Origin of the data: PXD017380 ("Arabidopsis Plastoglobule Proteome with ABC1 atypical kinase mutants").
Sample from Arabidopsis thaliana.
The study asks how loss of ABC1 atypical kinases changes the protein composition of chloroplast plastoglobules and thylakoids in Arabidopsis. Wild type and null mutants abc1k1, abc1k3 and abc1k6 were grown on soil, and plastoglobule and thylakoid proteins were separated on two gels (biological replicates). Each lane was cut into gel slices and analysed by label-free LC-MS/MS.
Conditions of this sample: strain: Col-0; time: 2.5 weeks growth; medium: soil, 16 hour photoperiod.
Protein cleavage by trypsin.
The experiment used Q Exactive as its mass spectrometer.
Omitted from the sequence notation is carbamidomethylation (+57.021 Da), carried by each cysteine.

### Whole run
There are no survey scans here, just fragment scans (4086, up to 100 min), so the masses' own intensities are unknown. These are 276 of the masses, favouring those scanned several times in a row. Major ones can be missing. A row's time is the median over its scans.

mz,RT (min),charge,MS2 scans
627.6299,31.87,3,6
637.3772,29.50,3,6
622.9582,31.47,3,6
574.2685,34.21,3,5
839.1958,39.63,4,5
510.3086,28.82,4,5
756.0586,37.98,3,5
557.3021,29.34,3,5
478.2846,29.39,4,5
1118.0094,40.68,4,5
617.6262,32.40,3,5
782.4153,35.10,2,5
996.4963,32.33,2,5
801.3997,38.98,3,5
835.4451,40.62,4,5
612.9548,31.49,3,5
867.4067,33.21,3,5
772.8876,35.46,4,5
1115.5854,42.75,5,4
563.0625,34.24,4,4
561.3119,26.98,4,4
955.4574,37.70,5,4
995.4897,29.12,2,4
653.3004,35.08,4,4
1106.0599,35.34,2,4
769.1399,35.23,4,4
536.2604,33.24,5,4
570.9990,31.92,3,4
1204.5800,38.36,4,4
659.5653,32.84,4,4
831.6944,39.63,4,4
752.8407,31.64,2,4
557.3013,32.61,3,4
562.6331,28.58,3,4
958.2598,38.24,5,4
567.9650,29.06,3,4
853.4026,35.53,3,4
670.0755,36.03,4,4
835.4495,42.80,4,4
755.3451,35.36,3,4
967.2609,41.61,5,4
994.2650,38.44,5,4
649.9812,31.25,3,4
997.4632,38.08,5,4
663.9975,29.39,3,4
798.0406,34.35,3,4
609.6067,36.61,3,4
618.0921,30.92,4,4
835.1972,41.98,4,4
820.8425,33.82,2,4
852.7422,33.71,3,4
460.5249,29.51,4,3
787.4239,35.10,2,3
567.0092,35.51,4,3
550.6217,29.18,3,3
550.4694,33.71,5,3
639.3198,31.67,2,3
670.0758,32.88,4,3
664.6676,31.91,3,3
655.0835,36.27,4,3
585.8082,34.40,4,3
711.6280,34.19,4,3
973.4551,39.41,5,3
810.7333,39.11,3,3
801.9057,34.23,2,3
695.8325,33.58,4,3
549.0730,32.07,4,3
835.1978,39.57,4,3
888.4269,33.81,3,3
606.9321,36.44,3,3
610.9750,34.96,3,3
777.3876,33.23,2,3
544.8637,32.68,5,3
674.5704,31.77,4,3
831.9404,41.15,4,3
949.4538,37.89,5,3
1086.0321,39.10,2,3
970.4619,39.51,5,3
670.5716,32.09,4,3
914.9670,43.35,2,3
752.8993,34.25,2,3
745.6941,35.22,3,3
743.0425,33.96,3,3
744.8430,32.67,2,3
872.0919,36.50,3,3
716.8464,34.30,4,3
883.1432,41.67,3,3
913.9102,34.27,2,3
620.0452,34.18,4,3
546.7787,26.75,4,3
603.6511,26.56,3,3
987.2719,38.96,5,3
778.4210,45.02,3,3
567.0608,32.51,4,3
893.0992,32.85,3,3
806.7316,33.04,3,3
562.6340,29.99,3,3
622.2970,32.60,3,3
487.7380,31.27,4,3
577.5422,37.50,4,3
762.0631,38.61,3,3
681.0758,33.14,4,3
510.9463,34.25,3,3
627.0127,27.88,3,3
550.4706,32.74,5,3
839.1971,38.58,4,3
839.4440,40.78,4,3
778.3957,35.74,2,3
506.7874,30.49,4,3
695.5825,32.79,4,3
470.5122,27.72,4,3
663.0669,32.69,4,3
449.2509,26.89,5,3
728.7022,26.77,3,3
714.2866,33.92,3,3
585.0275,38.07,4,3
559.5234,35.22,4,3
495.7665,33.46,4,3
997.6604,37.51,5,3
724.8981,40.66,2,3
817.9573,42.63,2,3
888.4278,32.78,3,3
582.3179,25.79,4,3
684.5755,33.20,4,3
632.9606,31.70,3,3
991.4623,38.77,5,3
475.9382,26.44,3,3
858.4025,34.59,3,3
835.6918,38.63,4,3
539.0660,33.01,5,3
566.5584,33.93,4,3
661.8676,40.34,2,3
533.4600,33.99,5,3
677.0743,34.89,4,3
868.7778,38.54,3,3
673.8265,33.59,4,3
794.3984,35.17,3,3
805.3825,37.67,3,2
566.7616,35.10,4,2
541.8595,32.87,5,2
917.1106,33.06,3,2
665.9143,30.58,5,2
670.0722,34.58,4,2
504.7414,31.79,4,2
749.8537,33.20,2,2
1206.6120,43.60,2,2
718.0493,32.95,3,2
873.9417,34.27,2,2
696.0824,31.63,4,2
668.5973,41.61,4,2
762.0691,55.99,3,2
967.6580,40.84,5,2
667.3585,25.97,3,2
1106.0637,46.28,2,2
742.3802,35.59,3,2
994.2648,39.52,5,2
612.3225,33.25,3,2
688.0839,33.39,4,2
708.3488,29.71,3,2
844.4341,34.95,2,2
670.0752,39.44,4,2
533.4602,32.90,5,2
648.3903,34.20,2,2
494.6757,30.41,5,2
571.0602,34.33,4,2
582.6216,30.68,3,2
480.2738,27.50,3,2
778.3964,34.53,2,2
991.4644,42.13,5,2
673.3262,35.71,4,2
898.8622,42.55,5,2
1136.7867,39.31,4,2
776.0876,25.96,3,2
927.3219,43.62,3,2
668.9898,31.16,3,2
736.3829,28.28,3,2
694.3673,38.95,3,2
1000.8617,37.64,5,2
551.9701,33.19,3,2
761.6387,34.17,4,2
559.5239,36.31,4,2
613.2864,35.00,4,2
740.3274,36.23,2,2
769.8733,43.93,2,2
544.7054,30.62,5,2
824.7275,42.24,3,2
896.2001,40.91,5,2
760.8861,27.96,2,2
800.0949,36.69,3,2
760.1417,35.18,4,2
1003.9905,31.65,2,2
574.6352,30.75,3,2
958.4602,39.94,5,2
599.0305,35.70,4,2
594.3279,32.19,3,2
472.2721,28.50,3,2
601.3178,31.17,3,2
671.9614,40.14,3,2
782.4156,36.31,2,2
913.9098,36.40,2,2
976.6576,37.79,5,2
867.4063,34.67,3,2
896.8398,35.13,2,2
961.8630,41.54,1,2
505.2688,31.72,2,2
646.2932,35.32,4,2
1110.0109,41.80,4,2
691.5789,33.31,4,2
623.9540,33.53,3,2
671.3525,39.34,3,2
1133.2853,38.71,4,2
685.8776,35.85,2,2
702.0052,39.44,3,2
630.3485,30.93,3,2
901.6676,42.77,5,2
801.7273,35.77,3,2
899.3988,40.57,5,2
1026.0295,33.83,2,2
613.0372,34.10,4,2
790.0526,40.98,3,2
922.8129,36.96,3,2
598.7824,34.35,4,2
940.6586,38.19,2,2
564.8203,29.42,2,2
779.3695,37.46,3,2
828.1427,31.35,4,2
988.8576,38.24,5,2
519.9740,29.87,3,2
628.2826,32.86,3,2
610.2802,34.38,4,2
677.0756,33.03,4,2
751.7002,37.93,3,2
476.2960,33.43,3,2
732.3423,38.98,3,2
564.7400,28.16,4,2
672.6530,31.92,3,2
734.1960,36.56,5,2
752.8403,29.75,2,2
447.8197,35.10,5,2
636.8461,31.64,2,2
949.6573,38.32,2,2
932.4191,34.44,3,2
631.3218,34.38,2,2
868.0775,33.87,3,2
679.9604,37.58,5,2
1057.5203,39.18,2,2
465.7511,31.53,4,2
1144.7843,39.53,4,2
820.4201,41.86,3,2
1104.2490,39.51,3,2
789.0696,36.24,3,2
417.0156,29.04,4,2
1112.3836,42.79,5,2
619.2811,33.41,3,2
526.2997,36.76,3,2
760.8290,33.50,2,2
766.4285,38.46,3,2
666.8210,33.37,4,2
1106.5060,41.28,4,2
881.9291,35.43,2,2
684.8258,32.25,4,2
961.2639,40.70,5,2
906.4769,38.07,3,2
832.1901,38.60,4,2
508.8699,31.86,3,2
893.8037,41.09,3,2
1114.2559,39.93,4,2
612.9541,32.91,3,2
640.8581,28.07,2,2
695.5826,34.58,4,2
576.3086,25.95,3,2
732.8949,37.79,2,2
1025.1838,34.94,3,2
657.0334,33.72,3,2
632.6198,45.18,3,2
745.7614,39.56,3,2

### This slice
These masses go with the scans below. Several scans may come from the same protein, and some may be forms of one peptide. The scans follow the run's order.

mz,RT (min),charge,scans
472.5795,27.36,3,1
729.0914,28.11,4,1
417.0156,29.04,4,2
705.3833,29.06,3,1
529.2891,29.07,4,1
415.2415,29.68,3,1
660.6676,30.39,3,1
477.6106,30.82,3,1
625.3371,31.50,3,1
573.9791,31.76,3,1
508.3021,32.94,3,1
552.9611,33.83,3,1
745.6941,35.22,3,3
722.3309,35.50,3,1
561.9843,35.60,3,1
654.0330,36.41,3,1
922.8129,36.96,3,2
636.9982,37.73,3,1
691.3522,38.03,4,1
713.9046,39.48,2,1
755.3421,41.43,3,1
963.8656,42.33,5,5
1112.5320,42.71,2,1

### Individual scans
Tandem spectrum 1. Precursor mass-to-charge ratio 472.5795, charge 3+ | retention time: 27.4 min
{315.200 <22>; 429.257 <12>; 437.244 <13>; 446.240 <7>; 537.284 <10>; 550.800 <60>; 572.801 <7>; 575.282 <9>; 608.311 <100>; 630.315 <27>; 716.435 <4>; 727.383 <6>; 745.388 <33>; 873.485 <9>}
Best hit: GVDAAEKGLEAAER
Certainty: 99%
From: YCF37 (AXX17_At2g19300, A0A178VUP0)
Peaks accounted for: {"y(8)++": 437.24, "y(4)": 446.24, "y(10)++": 537.28, "y(11)++": 572.80, "y(5)": 575.28, "y(12)++": 630.32, "y(7)-H2O": 727.38, "y(7)": 745.39, "y(8)": 873.49}

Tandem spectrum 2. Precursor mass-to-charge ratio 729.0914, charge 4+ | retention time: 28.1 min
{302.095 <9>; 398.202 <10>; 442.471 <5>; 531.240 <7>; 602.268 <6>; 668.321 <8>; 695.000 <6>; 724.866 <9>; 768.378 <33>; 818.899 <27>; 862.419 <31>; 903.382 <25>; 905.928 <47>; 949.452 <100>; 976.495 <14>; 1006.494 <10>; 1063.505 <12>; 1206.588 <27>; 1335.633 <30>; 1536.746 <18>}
Best hit: SAASVDADADLSSSTSLETEEDEKAKEK
Certainty: 90%
From: Ferredoxin-thioredoxin reductase subunit A2, chloroplastic (FTRA2, Q8LBP6)
Peaks accounted for: {"b(5)-H2O": 398.20, "b(6)": 531.24, "y(11)++": 668.32, "y(12)++": 724.87, "y(13)++": 768.38, "y(14)++": 818.90, "y(15)++": 862.42, "b(10)": 903.38, "y(16)++": 905.93, "y(17)++": 949.45, "y(8)": 976.50, "y(19)++": 1063.51, "y(10)": 1206.59, "y(11)": 1335.63}

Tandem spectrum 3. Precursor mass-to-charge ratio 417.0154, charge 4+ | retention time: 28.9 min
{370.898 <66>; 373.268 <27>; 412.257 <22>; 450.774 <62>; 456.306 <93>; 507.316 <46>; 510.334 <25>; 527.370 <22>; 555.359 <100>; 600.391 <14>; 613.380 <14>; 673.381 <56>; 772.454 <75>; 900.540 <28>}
Best hit: VRVTVPLKVYHVVR
Certainty: 90%
From: Ferredoxin-thioredoxin reductase subunit A2, chloroplastic (FTRA2, Q8LBP6)
Peaks accounted for: {"y(9)+++": 370.90, "y(7)++": 450.77, "y(8)++": 507.32, "a(5)": 527.37, "b(5)": 555.36, "y(5)": 673.38, "y(6)": 772.45, "y(7)": 900.54}

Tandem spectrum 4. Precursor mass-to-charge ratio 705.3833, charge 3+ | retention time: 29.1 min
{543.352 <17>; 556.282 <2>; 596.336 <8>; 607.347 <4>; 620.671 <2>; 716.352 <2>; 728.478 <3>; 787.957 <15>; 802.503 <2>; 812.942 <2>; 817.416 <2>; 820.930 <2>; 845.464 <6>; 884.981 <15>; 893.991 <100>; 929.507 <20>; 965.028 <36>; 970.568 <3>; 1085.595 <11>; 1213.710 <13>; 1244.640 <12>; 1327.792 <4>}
Best hit: GQAAPDFTLKDQNGKPVSLK
Certainty: 99%
From: Peroxiredoxin Q, chloroplastic (PRXQ, Q9LU86)
Peaks accounted for: {"y(5)": 543.35, "y(11)++": 607.35, "y(7)": 728.48, "y(14)++": 787.96, "y(15)++": 845.46, "y(16)-H2O++": 884.98, "y(16)++": 893.99, "y(17)++": 929.51, "y(18)++": 965.03, "y(9)": 970.57, "y(10)": 1085.60, "y(11)": 1213.71}

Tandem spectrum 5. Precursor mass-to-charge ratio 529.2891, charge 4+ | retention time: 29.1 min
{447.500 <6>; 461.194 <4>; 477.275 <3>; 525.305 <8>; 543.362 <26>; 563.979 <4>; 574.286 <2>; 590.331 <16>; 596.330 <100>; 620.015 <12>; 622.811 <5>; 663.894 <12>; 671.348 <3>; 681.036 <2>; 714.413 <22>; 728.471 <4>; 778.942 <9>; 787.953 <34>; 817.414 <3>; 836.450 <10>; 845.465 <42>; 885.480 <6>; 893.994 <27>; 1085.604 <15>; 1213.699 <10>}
The same neutral mass as scan 4, in a different charge state and at about the same time. Shared peaks include scan 4's y(7), y(10), y(11), y(14)++, y(15)++ and y(16)++.
Best hit: GQAAPDFTLKDQNGKPVSLK
Certainty: 90%
From: Peroxiredoxin Q, chloroplastic (PRXQ, Q9LU86)
Peaks accounted for: {"y(9)-NH3++": 477.28, "y(15)+++": 563.98, "internal PDFTL": 574.29, "y(16)+++": 596.33, "y(17)+++": 620.02, "y(12)++": 663.89, "y(13)++": 714.41, "y(7)": 728.47, "y(14)-H2O++": 778.94, "y(14)++": 787.95, "y(15)++": 845.47, "y(16)-NH3++": 885.48, "y(16)++": 893.99, "y(10)": 1085.60, "y(11)": 1213.70}

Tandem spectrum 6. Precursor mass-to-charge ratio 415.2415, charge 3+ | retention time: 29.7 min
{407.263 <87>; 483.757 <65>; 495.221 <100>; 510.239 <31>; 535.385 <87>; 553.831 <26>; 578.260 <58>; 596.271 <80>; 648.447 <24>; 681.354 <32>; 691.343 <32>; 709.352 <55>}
Best hit: HIDETLKFLK
Certainty: 99%
From: Peroxiredoxin Q, chloroplastic (PRXQ, Q9LU86)
Peaks accounted for: {"y(3)": 407.26, "b(8)-H2O++": 483.76, "b(4)": 495.22, "y(9)++": 553.83, "b(5)-H2O": 578.26, "b(5)": 596.27, "y(5)": 648.45, "a(6)": 681.35, "b(6)-H2O": 691.34, "b(6)": 709.35}

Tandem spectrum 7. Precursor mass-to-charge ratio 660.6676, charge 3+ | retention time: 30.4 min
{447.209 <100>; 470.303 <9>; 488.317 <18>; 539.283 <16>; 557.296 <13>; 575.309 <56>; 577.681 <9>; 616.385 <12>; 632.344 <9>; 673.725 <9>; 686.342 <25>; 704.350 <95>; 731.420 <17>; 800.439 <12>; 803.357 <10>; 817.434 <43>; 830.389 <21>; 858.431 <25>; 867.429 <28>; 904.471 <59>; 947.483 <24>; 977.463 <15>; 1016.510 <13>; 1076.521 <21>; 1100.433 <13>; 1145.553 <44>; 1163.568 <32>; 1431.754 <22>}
Best hit: VFKLQDSEESIEKPTTE
Certainty: 99%
From: hypothetical protein (AT9943_LOCUS7317, A0A7G2EBX1)
Peaks accounted for: {"y(4)": 447.21, "b(4)-H2O": 470.30, "b(4)": 488.32, "y(5)-H2O": 557.30, "y(5)": 575.31, "b(5)": 616.39, "y(6)-H2O": 686.34, "y(6)": 704.35, "b(6)": 731.42, "b(7)-H2O": 800.44, "y(7)": 817.43, "y(15)-H2O++": 858.43, "y(15)++": 867.43, "y(8)": 904.47, "b(8)": 947.48, "b(9)": 1076.52, "b(10)-H2O": 1145.55, "b(10)": 1163.57}

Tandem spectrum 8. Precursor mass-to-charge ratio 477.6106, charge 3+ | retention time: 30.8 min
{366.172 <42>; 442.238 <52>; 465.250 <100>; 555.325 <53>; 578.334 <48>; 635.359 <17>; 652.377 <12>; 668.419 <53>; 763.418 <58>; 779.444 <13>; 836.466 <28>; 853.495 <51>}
Best hit: HVEVLGQLLHASK
Certainty: 99%
From: F28K20.9 protein (F28K20.9, Q9SA09)
Peaks accounted for: {"b(3)": 366.17, "y(4)": 442.24, "b(4)": 465.25, "y(5)": 555.33, "b(5)": 578.33, "b(6)": 635.36, "y(6)": 668.42, "b(7)": 763.42, "y(7)-NH3": 779.44, "y(8)-NH3": 836.47, "y(8)": 853.50}

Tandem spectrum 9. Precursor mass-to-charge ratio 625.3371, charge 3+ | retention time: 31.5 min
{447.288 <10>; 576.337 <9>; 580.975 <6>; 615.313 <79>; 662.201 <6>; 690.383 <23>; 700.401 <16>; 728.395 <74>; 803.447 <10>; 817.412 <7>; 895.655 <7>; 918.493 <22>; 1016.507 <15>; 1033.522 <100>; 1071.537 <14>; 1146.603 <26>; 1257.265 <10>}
Best hit: ATTNGVALLDWRSSRAR
Certainty: 60%
Competing matches: anything else - 40%
From: T32E20.20 (Q9LPA0), if the peptide is right
Peaks accounted for: {"b(7)": 615.31, "b(8)": 728.40, "y(7)": 918.49, "y(8)-NH3": 1016.51, "y(8)": 1033.52, "y(9)": 1146.60}

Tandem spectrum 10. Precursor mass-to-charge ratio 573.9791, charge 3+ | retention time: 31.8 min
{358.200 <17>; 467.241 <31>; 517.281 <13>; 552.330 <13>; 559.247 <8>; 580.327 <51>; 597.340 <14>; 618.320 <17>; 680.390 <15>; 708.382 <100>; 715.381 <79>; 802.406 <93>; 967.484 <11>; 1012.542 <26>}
Best hit: RFYIQPLSPTEAAAR
Certainty: 99%
From: Oxygen-evolving enhancer protein 3-2, chloroplastic (PSBQ2, Q41932)
Peaks accounted for: {"b(3)": 467.24, "y(5)": 517.28, "a(4)": 552.33, "b(4)": 580.33, "y(6)": 618.32, "a(5)": 680.39, "b(5)": 708.38, "y(7)": 715.38, "y(8)": 802.41, "y(10)": 1012.54}

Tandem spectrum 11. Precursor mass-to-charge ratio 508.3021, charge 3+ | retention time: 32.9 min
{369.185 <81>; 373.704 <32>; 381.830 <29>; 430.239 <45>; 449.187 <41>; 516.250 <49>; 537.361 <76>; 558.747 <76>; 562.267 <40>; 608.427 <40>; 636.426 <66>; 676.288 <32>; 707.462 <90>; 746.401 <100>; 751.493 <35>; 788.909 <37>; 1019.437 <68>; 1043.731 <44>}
Best hit: RLIPGVAAPAFPGTR
Certainty: 80%
Competing matches: anything else - 20%
From: hypothetical protein (AT9943_LOCUS7317, A0A7G2EBX1), if the peptide is right
Peaks accounted for: {"y(4)": 430.24, "b(5)": 537.36, "a(6)": 608.43, "b(6)": 636.43, "b(7)": 707.46}

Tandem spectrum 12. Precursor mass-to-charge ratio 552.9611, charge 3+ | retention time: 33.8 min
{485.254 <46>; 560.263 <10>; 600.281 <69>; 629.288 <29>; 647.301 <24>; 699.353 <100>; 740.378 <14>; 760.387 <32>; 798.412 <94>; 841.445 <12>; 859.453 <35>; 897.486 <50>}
Best hit: SKETNSLVVVDFYR
Certainty: 99%
From: Thioredoxin-like 4, chloroplastic (At1g07700, Q9C5C5)
Peaks accounted for: {"y(3)": 485.25, "b(5)": 560.26, "y(4)": 600.28, "b(6)-H2O": 629.29, "b(6)": 647.30, "y(5)": 699.35, "b(7)": 760.39, "y(6)": 798.41, "b(8)-H2O": 841.45, "b(8)": 859.45, "y(7)": 897.49}

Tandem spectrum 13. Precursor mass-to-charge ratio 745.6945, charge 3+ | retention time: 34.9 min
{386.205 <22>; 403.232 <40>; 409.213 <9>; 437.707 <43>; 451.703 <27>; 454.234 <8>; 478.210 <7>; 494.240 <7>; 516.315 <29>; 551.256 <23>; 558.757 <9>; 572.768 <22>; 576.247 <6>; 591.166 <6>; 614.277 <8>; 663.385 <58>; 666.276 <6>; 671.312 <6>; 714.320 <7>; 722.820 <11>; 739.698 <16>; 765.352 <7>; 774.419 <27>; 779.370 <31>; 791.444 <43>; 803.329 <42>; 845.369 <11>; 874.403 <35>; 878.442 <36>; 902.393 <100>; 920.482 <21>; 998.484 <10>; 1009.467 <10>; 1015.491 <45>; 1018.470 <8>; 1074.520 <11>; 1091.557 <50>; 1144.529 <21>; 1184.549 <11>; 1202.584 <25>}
Best hit: unidentified

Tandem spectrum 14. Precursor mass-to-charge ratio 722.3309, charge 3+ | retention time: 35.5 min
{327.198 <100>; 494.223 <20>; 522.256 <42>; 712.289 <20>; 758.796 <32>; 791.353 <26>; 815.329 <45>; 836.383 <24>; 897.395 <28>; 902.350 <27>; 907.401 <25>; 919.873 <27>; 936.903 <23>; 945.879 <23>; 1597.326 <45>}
Best hit: VLNLEEGGAFTNSSAEDM[Oxidation]LK plus an aluminium ion in place of three protons (+23.958 Da), site not determined
Certainty: 40%
Competing matches: anything else - 60%
From: Peroxiredoxin-2E, chloroplastic (PRXIIE, Q949U7), if the peptide is right
Peaks accounted for: {"b(3)": 327.20, "y(4)": 522.26, "y(7)-H2O": 791.35, "b(8)": 836.38, "b(9)": 907.40, "y(17)++": 919.87}

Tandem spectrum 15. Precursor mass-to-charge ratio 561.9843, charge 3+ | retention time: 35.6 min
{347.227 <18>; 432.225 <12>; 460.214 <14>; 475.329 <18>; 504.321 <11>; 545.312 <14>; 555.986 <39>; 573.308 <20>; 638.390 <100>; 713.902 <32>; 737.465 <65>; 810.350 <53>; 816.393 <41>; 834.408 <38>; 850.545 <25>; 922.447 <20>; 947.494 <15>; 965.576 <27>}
Best hit: EKGYLQDLVYKLSK
Certainty: 99%
From: Thylakoid lumenal 16.5 kDa protein, chloroplastic (At4g02530, O22773)
Peaks accounted for: {"y(3)": 347.23, "y(4)": 475.33, "internal LVYK": 504.32, "prec-H2O+++": 555.99, "b(5)-H2O": 573.31, "y(5)": 638.39, "y(12)++": 713.90, "y(6)": 737.47, "b(7)-H2O": 816.39, "b(7)": 834.41, "y(7)": 850.55, "b(8)": 947.49, "y(8)": 965.58}

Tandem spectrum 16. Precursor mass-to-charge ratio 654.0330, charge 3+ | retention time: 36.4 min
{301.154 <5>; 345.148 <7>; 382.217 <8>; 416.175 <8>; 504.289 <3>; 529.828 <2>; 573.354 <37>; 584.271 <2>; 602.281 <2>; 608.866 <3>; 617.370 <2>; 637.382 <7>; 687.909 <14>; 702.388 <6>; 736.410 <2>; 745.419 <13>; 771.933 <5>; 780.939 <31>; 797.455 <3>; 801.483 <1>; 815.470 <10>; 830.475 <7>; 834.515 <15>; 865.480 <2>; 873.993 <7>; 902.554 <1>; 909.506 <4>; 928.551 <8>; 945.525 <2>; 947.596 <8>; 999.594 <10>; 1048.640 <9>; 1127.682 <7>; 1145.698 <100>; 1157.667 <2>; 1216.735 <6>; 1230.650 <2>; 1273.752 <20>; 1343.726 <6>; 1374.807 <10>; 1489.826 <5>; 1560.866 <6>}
Best hit: AAASVADTGAPTIFDKIIAK
Certainty: 99%
From: F28K20.9 protein (F28K20.9, Q9SA09)
Peaks accounted for: {"b(4)": 301.15, "y(10)++": 573.35, "y(11)++": 608.87, "y(12)++": 637.38, "y(13)++": 687.91, "internal PTIFDK": 702.39, "y(14)-H2O++": 736.41, "y(14)++": 745.42, "y(15)-H2O++": 771.93, "y(15)++": 780.94, "y(16)++": 830.48, "y(7)": 834.52, "y(17)-NH3++": 865.48, "y(17)++": 873.99, "y(18)++": 909.51, "y(8)": 947.60, "y(9)": 1048.64, "y(10)-H2O": 1127.68, "y(10)": 1145.70, "y(11)": 1216.74, "y(12)": 1273.75, "y(13)": 1374.81, "y(14)": 1489.83, "y(15)": 1560.87}

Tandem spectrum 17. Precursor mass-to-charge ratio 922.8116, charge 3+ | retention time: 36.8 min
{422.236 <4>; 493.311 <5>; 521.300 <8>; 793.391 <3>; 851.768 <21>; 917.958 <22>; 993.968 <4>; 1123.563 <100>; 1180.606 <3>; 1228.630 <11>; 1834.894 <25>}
Best hit: VGGPPLPSGGLPGTDNSDQARDFSLALK
Certainty: 60%
Competing matches: anything else - 40%
From: Oxygen-evolving enhancer protein 3-2, chloroplastic (PSBQ2, Q41932), if the peptide is right
Peaks accounted for: {"b(6)": 521.30, "y(25)+++": 851.77, "y(17)++": 917.96, "y(22)++": 1123.56, "y(24)++": 1228.63, "y(17)": 1834.89}

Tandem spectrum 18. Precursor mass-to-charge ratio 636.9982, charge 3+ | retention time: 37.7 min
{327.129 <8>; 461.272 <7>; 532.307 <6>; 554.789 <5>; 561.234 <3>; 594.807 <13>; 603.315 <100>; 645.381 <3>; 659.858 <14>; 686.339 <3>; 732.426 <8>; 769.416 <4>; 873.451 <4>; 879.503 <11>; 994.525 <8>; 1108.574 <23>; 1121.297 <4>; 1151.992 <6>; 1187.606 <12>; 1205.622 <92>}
Best hit: YYNPDVVAAVILGTGTNAA
Certainty: 60%
Competing matches: anything else - 40%
From: Hexokinase-1 (HXK1, Q42525), if the peptide is right
Peaks accounted for: {"b(2)": 327.13, "y(8)-H2O": 686.34, "b(11)-H2O": 1187.61, "b(11)": 1205.62}

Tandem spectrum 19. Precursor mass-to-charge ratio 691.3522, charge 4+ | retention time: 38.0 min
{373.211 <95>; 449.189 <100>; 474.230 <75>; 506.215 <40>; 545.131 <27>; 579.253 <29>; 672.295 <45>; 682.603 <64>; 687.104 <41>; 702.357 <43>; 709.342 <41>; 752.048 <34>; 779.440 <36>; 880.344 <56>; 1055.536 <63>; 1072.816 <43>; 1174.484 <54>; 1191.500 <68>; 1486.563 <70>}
Best hit: QTYVLDKNGVVQLIYNNQFQPEK + an aluminium ion in place of three protons (+23.958 Da) (site open)
Certainty: 40%
Competing matches: anything else - 60%
From: Peroxiredoxin Q, chloroplastic (PRXQ, Q9LU86), if the peptide is right
Peaks accounted for: {"y(7)-NH3++": 449.19, "b(4)-H2O": 474.23, "y(8)-NH3++": 506.22, "y(5)": 672.30, "prec-NH3++++": 687.10, "b(6)-H2O": 702.36, "y(11)++": 709.34, "y(9)-NH3": 1174.48, "y(9)": 1191.50}

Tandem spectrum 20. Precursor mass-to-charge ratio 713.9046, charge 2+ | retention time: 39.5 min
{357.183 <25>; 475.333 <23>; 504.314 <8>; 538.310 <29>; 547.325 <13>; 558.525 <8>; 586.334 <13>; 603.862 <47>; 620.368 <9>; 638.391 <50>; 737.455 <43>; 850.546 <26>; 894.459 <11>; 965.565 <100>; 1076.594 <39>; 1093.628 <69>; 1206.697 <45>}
Against scan 15, the neutral mass is about 257.14 Da lighter. The peaks in common include scan 15's y(4), y(5), y(6), y(7) and y(8).
Best hit: GYLQDLVYKLSK
Certainty: 99%
From: Thylakoid lumenal 16.5 kDa protein, chloroplastic (At4g02530, O22773)
Peaks accounted for: {"y(4)": 475.33, "y(9)-H2O++": 538.31, "y(9)++": 547.33, "y(10)++": 603.86, "y(5)-H2O": 620.37, "y(5)": 638.39, "y(6)": 737.46, "y(7)": 850.55, "y(8)": 965.57, "y(9)-NH3": 1076.59, "y(9)": 1093.63, "y(10)": 1206.70}

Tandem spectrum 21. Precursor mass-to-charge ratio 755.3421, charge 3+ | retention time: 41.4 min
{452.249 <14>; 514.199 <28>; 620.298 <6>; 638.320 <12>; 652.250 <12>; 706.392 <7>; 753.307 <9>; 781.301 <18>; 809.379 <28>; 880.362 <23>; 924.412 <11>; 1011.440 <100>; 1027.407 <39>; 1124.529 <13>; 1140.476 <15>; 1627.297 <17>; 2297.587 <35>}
Best hit: DLGINDEVM[Oxidation]LLSDGNGEFTGK, carrying an aluminium ion in place of three protons (+23.958 Da) at an undetermined site
Certainty: 90%
From: Peroxiredoxin-2E, chloroplastic (PRXIIE, Q949U7)
Peaks accounted for: {"y(4)": 452.25, "y(6)-H2O": 620.30, "y(6)": 638.32, "b(6)": 652.25, "b(7)": 781.30, "y(8)": 809.38, "b(8)": 880.36, "y(9)": 924.41, "y(10)": 1011.44, "b(9)": 1027.41, "y(11)": 1124.53, "b(10)": 1140.48}

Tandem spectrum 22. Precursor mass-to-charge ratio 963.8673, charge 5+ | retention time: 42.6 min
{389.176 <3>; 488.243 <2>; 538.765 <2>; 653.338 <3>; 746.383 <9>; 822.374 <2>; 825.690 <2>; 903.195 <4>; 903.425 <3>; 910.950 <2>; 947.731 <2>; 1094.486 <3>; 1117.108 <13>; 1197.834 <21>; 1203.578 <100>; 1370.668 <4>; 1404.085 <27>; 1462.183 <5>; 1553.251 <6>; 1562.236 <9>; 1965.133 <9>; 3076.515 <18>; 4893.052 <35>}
Best hit: no confident match

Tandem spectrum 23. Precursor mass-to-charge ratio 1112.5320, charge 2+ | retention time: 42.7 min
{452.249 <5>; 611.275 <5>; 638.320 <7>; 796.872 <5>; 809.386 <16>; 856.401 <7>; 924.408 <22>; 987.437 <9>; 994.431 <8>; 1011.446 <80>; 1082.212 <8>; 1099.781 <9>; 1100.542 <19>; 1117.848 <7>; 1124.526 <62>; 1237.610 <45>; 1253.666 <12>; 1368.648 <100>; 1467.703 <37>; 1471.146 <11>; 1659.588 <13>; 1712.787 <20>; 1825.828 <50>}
Compared with scan 21, this peptide measures about 39.96 Da lighter. Recurring here: scan 21's y(4), y(6), y(8), y(9), y(10) and y(11). Moved by the same mass: that scan's b(9) to 987.44, b(10) to 1100.54.
Best hit: DLGINDEVMLLSDGNGEFTGK
Certainty: 99%
From: Peroxiredoxin-2E, chloroplastic (PRXIIE, Q949U7)
Peaks accounted for: {"y(4)": 452.25, "b(6)-NH3": 611.28, "y(6)": 638.32, "y(8)": 809.39, "b(8)": 856.40, "y(9)": 924.41, "b(9)": 987.44, "y(10)-NH3": 994.43, "y(10)": 1011.45, "b(10)": 1100.54, "y(11)": 1124.53, "y(12)": 1237.61, "y(13)": 1368.65, "y(14)": 1467.70, "y(17)": 1825.83}

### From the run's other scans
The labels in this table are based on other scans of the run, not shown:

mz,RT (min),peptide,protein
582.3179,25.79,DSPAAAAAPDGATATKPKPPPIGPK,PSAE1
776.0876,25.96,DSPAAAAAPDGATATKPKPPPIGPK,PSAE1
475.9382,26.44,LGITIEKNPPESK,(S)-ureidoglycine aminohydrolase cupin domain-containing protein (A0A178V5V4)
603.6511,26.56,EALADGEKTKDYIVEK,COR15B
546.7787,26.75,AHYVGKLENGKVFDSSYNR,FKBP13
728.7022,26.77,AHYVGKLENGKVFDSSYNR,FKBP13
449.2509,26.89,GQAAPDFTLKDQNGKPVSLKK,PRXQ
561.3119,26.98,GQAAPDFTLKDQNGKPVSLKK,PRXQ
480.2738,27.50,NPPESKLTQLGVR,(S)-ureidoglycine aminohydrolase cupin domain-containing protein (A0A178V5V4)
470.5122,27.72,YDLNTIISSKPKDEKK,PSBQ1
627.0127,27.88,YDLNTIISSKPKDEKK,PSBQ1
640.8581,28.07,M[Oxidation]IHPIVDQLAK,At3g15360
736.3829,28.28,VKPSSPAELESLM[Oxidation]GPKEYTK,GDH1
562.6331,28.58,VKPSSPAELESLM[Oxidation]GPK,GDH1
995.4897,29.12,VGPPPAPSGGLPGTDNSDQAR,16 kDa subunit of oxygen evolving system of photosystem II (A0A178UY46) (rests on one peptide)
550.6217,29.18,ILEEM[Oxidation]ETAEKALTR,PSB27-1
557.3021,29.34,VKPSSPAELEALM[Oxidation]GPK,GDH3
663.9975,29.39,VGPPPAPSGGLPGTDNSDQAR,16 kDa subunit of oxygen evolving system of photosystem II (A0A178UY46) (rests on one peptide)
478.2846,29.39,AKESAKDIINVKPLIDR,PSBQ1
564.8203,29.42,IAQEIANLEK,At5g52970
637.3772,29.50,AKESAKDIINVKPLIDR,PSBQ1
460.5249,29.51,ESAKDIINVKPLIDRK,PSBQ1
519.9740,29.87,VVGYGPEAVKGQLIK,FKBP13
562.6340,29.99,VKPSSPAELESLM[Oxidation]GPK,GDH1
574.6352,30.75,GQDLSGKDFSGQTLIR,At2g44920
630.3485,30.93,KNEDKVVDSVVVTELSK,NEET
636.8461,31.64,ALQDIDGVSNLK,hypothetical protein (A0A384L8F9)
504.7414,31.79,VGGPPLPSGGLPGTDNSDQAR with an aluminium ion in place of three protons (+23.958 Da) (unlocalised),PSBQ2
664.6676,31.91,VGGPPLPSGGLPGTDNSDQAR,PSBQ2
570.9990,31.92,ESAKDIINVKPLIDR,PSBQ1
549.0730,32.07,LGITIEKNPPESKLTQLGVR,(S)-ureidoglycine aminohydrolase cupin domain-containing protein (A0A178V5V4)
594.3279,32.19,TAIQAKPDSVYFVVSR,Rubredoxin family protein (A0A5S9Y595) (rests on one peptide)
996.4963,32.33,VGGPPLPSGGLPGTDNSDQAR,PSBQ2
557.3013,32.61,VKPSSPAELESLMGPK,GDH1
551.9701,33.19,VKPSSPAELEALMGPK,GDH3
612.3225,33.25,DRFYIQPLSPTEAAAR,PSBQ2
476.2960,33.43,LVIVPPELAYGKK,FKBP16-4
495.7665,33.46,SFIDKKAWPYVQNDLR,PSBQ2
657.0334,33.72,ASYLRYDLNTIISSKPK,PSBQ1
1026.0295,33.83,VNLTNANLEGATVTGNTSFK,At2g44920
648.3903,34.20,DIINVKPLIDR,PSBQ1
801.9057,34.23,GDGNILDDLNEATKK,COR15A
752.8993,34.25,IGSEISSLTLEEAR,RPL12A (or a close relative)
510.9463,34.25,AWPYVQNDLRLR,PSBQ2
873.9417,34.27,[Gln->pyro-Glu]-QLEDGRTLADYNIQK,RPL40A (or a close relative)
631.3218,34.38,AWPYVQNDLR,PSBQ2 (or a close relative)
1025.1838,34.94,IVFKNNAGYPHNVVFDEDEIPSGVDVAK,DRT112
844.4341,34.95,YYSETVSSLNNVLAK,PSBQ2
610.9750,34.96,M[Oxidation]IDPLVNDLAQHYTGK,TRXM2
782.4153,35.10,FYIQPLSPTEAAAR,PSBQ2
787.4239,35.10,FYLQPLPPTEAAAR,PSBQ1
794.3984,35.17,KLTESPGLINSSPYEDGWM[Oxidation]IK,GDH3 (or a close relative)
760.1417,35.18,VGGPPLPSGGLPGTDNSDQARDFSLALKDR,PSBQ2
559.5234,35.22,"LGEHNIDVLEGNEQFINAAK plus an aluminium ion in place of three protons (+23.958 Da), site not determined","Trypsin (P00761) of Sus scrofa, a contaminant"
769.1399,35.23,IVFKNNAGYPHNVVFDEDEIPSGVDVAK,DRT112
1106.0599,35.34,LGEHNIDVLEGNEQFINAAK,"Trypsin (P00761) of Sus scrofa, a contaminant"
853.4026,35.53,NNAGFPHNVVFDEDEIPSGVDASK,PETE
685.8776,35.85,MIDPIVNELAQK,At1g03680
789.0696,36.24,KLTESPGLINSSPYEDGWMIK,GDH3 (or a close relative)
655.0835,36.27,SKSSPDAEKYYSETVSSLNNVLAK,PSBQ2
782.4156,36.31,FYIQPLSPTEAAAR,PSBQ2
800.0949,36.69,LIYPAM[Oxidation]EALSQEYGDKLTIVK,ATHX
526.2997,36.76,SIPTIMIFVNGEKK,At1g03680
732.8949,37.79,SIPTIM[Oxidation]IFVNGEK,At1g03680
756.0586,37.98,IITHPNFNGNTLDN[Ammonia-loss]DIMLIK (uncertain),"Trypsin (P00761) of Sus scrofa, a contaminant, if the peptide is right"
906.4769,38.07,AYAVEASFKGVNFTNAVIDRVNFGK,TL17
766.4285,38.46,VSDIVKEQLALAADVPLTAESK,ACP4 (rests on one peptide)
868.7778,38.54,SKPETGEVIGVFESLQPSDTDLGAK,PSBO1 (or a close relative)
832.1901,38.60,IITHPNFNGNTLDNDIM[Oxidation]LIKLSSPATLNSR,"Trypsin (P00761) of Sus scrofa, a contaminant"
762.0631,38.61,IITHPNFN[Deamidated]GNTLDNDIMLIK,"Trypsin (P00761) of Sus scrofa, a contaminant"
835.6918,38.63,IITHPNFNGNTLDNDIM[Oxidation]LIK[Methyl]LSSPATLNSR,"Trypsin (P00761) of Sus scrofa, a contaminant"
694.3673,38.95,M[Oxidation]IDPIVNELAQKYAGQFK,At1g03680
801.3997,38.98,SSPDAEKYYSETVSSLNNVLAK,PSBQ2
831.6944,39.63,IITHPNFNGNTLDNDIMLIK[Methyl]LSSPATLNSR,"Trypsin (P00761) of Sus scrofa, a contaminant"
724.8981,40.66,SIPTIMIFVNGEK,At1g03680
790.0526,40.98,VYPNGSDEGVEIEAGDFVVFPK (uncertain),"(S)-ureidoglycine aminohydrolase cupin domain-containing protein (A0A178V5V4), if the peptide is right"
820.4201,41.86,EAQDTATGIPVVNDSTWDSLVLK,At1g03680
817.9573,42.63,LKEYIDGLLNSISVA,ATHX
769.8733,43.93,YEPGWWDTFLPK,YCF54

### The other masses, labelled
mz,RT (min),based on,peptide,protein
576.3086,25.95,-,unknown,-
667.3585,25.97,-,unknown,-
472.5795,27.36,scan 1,GVDAAEKGLEAAER,YCF37 (A0A178VUP0)
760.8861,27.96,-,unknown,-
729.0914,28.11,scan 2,SAASVDADADLSSSTSLETEEDEKAKEK,FTRA2
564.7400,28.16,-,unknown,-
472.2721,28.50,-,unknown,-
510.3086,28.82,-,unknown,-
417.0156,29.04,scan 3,VRVTVPLKVYHVVR,FTRA2
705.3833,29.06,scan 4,GQAAPDFTLKDQNGKPVSLK,PRXQ
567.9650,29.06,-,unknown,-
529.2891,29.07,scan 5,GQAAPDFTLKDQNGKPVSLK,PRXQ
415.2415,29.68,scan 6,HIDETLKFLK,PRXQ
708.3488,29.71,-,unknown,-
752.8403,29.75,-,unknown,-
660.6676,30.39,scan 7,VFKLQDSEESIEKPTTE,hypothetical protein (A0A7G2EBX1)
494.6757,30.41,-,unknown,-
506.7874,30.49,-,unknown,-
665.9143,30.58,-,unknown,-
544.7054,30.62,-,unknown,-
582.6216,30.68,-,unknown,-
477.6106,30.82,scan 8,HVEVLGQLLHASK,F28K20.9
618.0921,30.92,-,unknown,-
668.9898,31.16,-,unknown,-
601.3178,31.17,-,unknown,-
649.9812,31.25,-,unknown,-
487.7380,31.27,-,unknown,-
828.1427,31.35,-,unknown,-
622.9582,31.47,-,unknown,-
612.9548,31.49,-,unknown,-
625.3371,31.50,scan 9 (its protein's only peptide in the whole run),ATTNGVALLDWRSSRAR (uncertain),"T32E20.20 (Q9LPA0), if the peptide is right (rests on one peptide)"
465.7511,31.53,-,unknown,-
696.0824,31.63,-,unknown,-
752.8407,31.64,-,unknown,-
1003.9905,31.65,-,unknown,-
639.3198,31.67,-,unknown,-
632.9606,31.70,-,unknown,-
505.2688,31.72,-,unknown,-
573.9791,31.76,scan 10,RFYIQPLSPTEAAAR,PSBQ2
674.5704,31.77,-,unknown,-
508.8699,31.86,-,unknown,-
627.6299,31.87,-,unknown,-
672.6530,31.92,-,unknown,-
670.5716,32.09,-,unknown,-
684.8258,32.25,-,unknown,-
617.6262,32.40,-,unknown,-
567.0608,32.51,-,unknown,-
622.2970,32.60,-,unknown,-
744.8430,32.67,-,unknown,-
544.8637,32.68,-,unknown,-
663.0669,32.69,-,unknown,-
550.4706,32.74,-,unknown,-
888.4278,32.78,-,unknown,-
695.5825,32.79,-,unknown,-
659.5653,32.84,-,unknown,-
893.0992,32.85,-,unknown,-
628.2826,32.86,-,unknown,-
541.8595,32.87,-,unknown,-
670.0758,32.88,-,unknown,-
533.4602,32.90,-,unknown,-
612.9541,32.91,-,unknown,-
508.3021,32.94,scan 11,RLIPGVAAPAFPGTR (uncertain),"hypothetical protein (A0A7G2EBX1), if the peptide is right"
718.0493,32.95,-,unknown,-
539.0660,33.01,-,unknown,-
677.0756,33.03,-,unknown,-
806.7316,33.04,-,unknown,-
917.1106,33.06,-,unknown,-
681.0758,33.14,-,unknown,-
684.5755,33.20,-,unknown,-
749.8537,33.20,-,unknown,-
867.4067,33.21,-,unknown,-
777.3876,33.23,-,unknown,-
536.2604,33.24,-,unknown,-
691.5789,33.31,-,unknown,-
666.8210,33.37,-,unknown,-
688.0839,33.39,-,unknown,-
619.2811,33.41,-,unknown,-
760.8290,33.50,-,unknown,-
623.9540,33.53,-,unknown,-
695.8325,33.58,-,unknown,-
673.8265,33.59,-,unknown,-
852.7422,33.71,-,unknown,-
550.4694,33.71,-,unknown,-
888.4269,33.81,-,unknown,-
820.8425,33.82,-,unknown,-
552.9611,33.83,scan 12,SKETNSLVVVDFYR,At1g07700
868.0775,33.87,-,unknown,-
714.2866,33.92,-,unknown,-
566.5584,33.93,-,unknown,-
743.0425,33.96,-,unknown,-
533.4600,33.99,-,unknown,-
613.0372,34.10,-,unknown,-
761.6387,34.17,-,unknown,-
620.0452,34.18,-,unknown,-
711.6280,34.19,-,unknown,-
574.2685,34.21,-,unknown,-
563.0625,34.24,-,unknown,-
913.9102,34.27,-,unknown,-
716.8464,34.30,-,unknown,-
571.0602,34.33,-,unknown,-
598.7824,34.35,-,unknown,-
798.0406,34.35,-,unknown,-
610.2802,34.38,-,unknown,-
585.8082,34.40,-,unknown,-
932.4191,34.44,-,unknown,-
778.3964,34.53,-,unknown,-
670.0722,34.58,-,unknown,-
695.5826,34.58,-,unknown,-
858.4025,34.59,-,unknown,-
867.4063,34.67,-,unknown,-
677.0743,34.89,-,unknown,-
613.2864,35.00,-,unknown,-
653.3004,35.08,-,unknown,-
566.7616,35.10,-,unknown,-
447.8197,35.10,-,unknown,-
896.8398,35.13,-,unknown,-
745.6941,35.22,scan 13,unknown,-
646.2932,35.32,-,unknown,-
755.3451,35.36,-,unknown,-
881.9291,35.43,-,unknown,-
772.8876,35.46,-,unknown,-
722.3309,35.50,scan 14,"VLNLEEGGAFTNSSAEDM[Oxidation]LK plus an aluminium ion in place of three protons (+23.958 Da), site not determined (only a guess)","PRXIIE, if the peptide is right"
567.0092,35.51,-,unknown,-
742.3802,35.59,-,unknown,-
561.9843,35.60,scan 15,EKGYLQDLVYKLSK,At4g02530
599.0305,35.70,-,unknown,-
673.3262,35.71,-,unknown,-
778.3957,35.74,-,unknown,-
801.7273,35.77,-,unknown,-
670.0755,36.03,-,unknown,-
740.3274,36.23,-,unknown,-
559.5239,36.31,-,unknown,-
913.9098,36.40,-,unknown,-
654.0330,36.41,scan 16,AAASVADTGAPTIFDKIIAK,F28K20.9
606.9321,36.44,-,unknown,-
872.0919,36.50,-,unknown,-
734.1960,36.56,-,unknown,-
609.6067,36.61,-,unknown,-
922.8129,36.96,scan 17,VGGPPLPSGGLPGTDNSDQARDFSLALK (uncertain),"PSBQ2, if the peptide is right"
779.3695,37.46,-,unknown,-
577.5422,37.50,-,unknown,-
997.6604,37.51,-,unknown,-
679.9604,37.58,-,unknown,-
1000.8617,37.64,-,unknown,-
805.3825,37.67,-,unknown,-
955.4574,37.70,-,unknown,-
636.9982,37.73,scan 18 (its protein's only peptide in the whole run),YYNPDVVAAVILGTGTNAA (uncertain),"HXK1, if the peptide is right (rests on one peptide)"
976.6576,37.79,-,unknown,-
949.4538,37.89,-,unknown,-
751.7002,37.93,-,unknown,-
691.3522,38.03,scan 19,QTYVLDKNGVVQLIYNNQFQPEK + an aluminium ion in place of three protons (+23.958 Da) (site open) (only a guess),"PRXQ, if the peptide is right"
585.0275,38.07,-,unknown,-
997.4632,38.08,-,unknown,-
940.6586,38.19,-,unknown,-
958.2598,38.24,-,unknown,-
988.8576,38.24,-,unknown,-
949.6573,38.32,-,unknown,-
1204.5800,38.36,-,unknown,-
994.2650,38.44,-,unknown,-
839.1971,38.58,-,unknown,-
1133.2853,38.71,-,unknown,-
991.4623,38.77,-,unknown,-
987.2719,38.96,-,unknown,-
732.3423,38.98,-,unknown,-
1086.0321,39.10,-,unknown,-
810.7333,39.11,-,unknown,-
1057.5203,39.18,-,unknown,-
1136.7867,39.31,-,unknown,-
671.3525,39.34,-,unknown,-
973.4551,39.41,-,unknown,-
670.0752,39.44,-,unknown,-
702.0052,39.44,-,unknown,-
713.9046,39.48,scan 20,GYLQDLVYKLSK,At4g02530
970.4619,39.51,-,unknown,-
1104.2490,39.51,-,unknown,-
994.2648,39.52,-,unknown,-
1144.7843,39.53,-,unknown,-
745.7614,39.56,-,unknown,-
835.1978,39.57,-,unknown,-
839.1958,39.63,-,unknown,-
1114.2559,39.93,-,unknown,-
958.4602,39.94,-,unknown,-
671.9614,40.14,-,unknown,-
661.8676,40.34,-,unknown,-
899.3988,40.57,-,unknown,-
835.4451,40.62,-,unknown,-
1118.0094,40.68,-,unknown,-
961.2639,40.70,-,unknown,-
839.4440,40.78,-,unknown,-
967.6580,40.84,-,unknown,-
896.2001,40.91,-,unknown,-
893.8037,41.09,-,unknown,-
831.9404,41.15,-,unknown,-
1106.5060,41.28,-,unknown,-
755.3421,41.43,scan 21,"DLGINDEVM[Oxidation]LLSDGNGEFTGK and an aluminium ion in place of three protons (+23.958 Da), position not fixed by the fragments",PRXIIE
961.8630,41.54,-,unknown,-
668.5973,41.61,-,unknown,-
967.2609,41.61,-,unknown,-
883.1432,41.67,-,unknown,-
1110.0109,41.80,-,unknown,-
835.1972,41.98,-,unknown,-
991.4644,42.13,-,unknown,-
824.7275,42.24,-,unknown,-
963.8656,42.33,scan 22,unknown,-
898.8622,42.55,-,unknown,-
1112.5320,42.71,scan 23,DLGINDEVMLLSDGNGEFTGK,PRXIIE
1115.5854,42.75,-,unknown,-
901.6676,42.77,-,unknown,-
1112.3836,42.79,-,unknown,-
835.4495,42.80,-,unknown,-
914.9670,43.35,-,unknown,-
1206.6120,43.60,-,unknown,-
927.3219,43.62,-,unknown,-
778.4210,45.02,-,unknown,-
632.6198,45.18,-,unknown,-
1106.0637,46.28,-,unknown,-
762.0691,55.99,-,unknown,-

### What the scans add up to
- Scans 2 and 3: 2 peptides of Ferredoxin-thioredoxin reductase subunit A2, chloroplastic (FTRA2, Q8LBP6). These scans cover residues 78-105 and 110-123 of its 184 residues.
- Scans 4, 5 and 6: 2 peptides of Peroxiredoxin Q, chloroplastic (PRXQ, Q9LU86). These scans cover residues 72-91 and 205-214 of its 216 residues. Scan 19 may belong here too.
- Scans 8 and 16: 2 peptides of F28K20.9 protein (F28K20.9, Q9SA09). These scans cover residues 65-84 and 131-143 of its 214 residues.
- Scans 15 and 20: 2 peptides of Thylakoid lumenal 16.5 kDa protein, chloroplastic (At4g02530, O22773). These scans cover residues 108-121 of its 216 residues.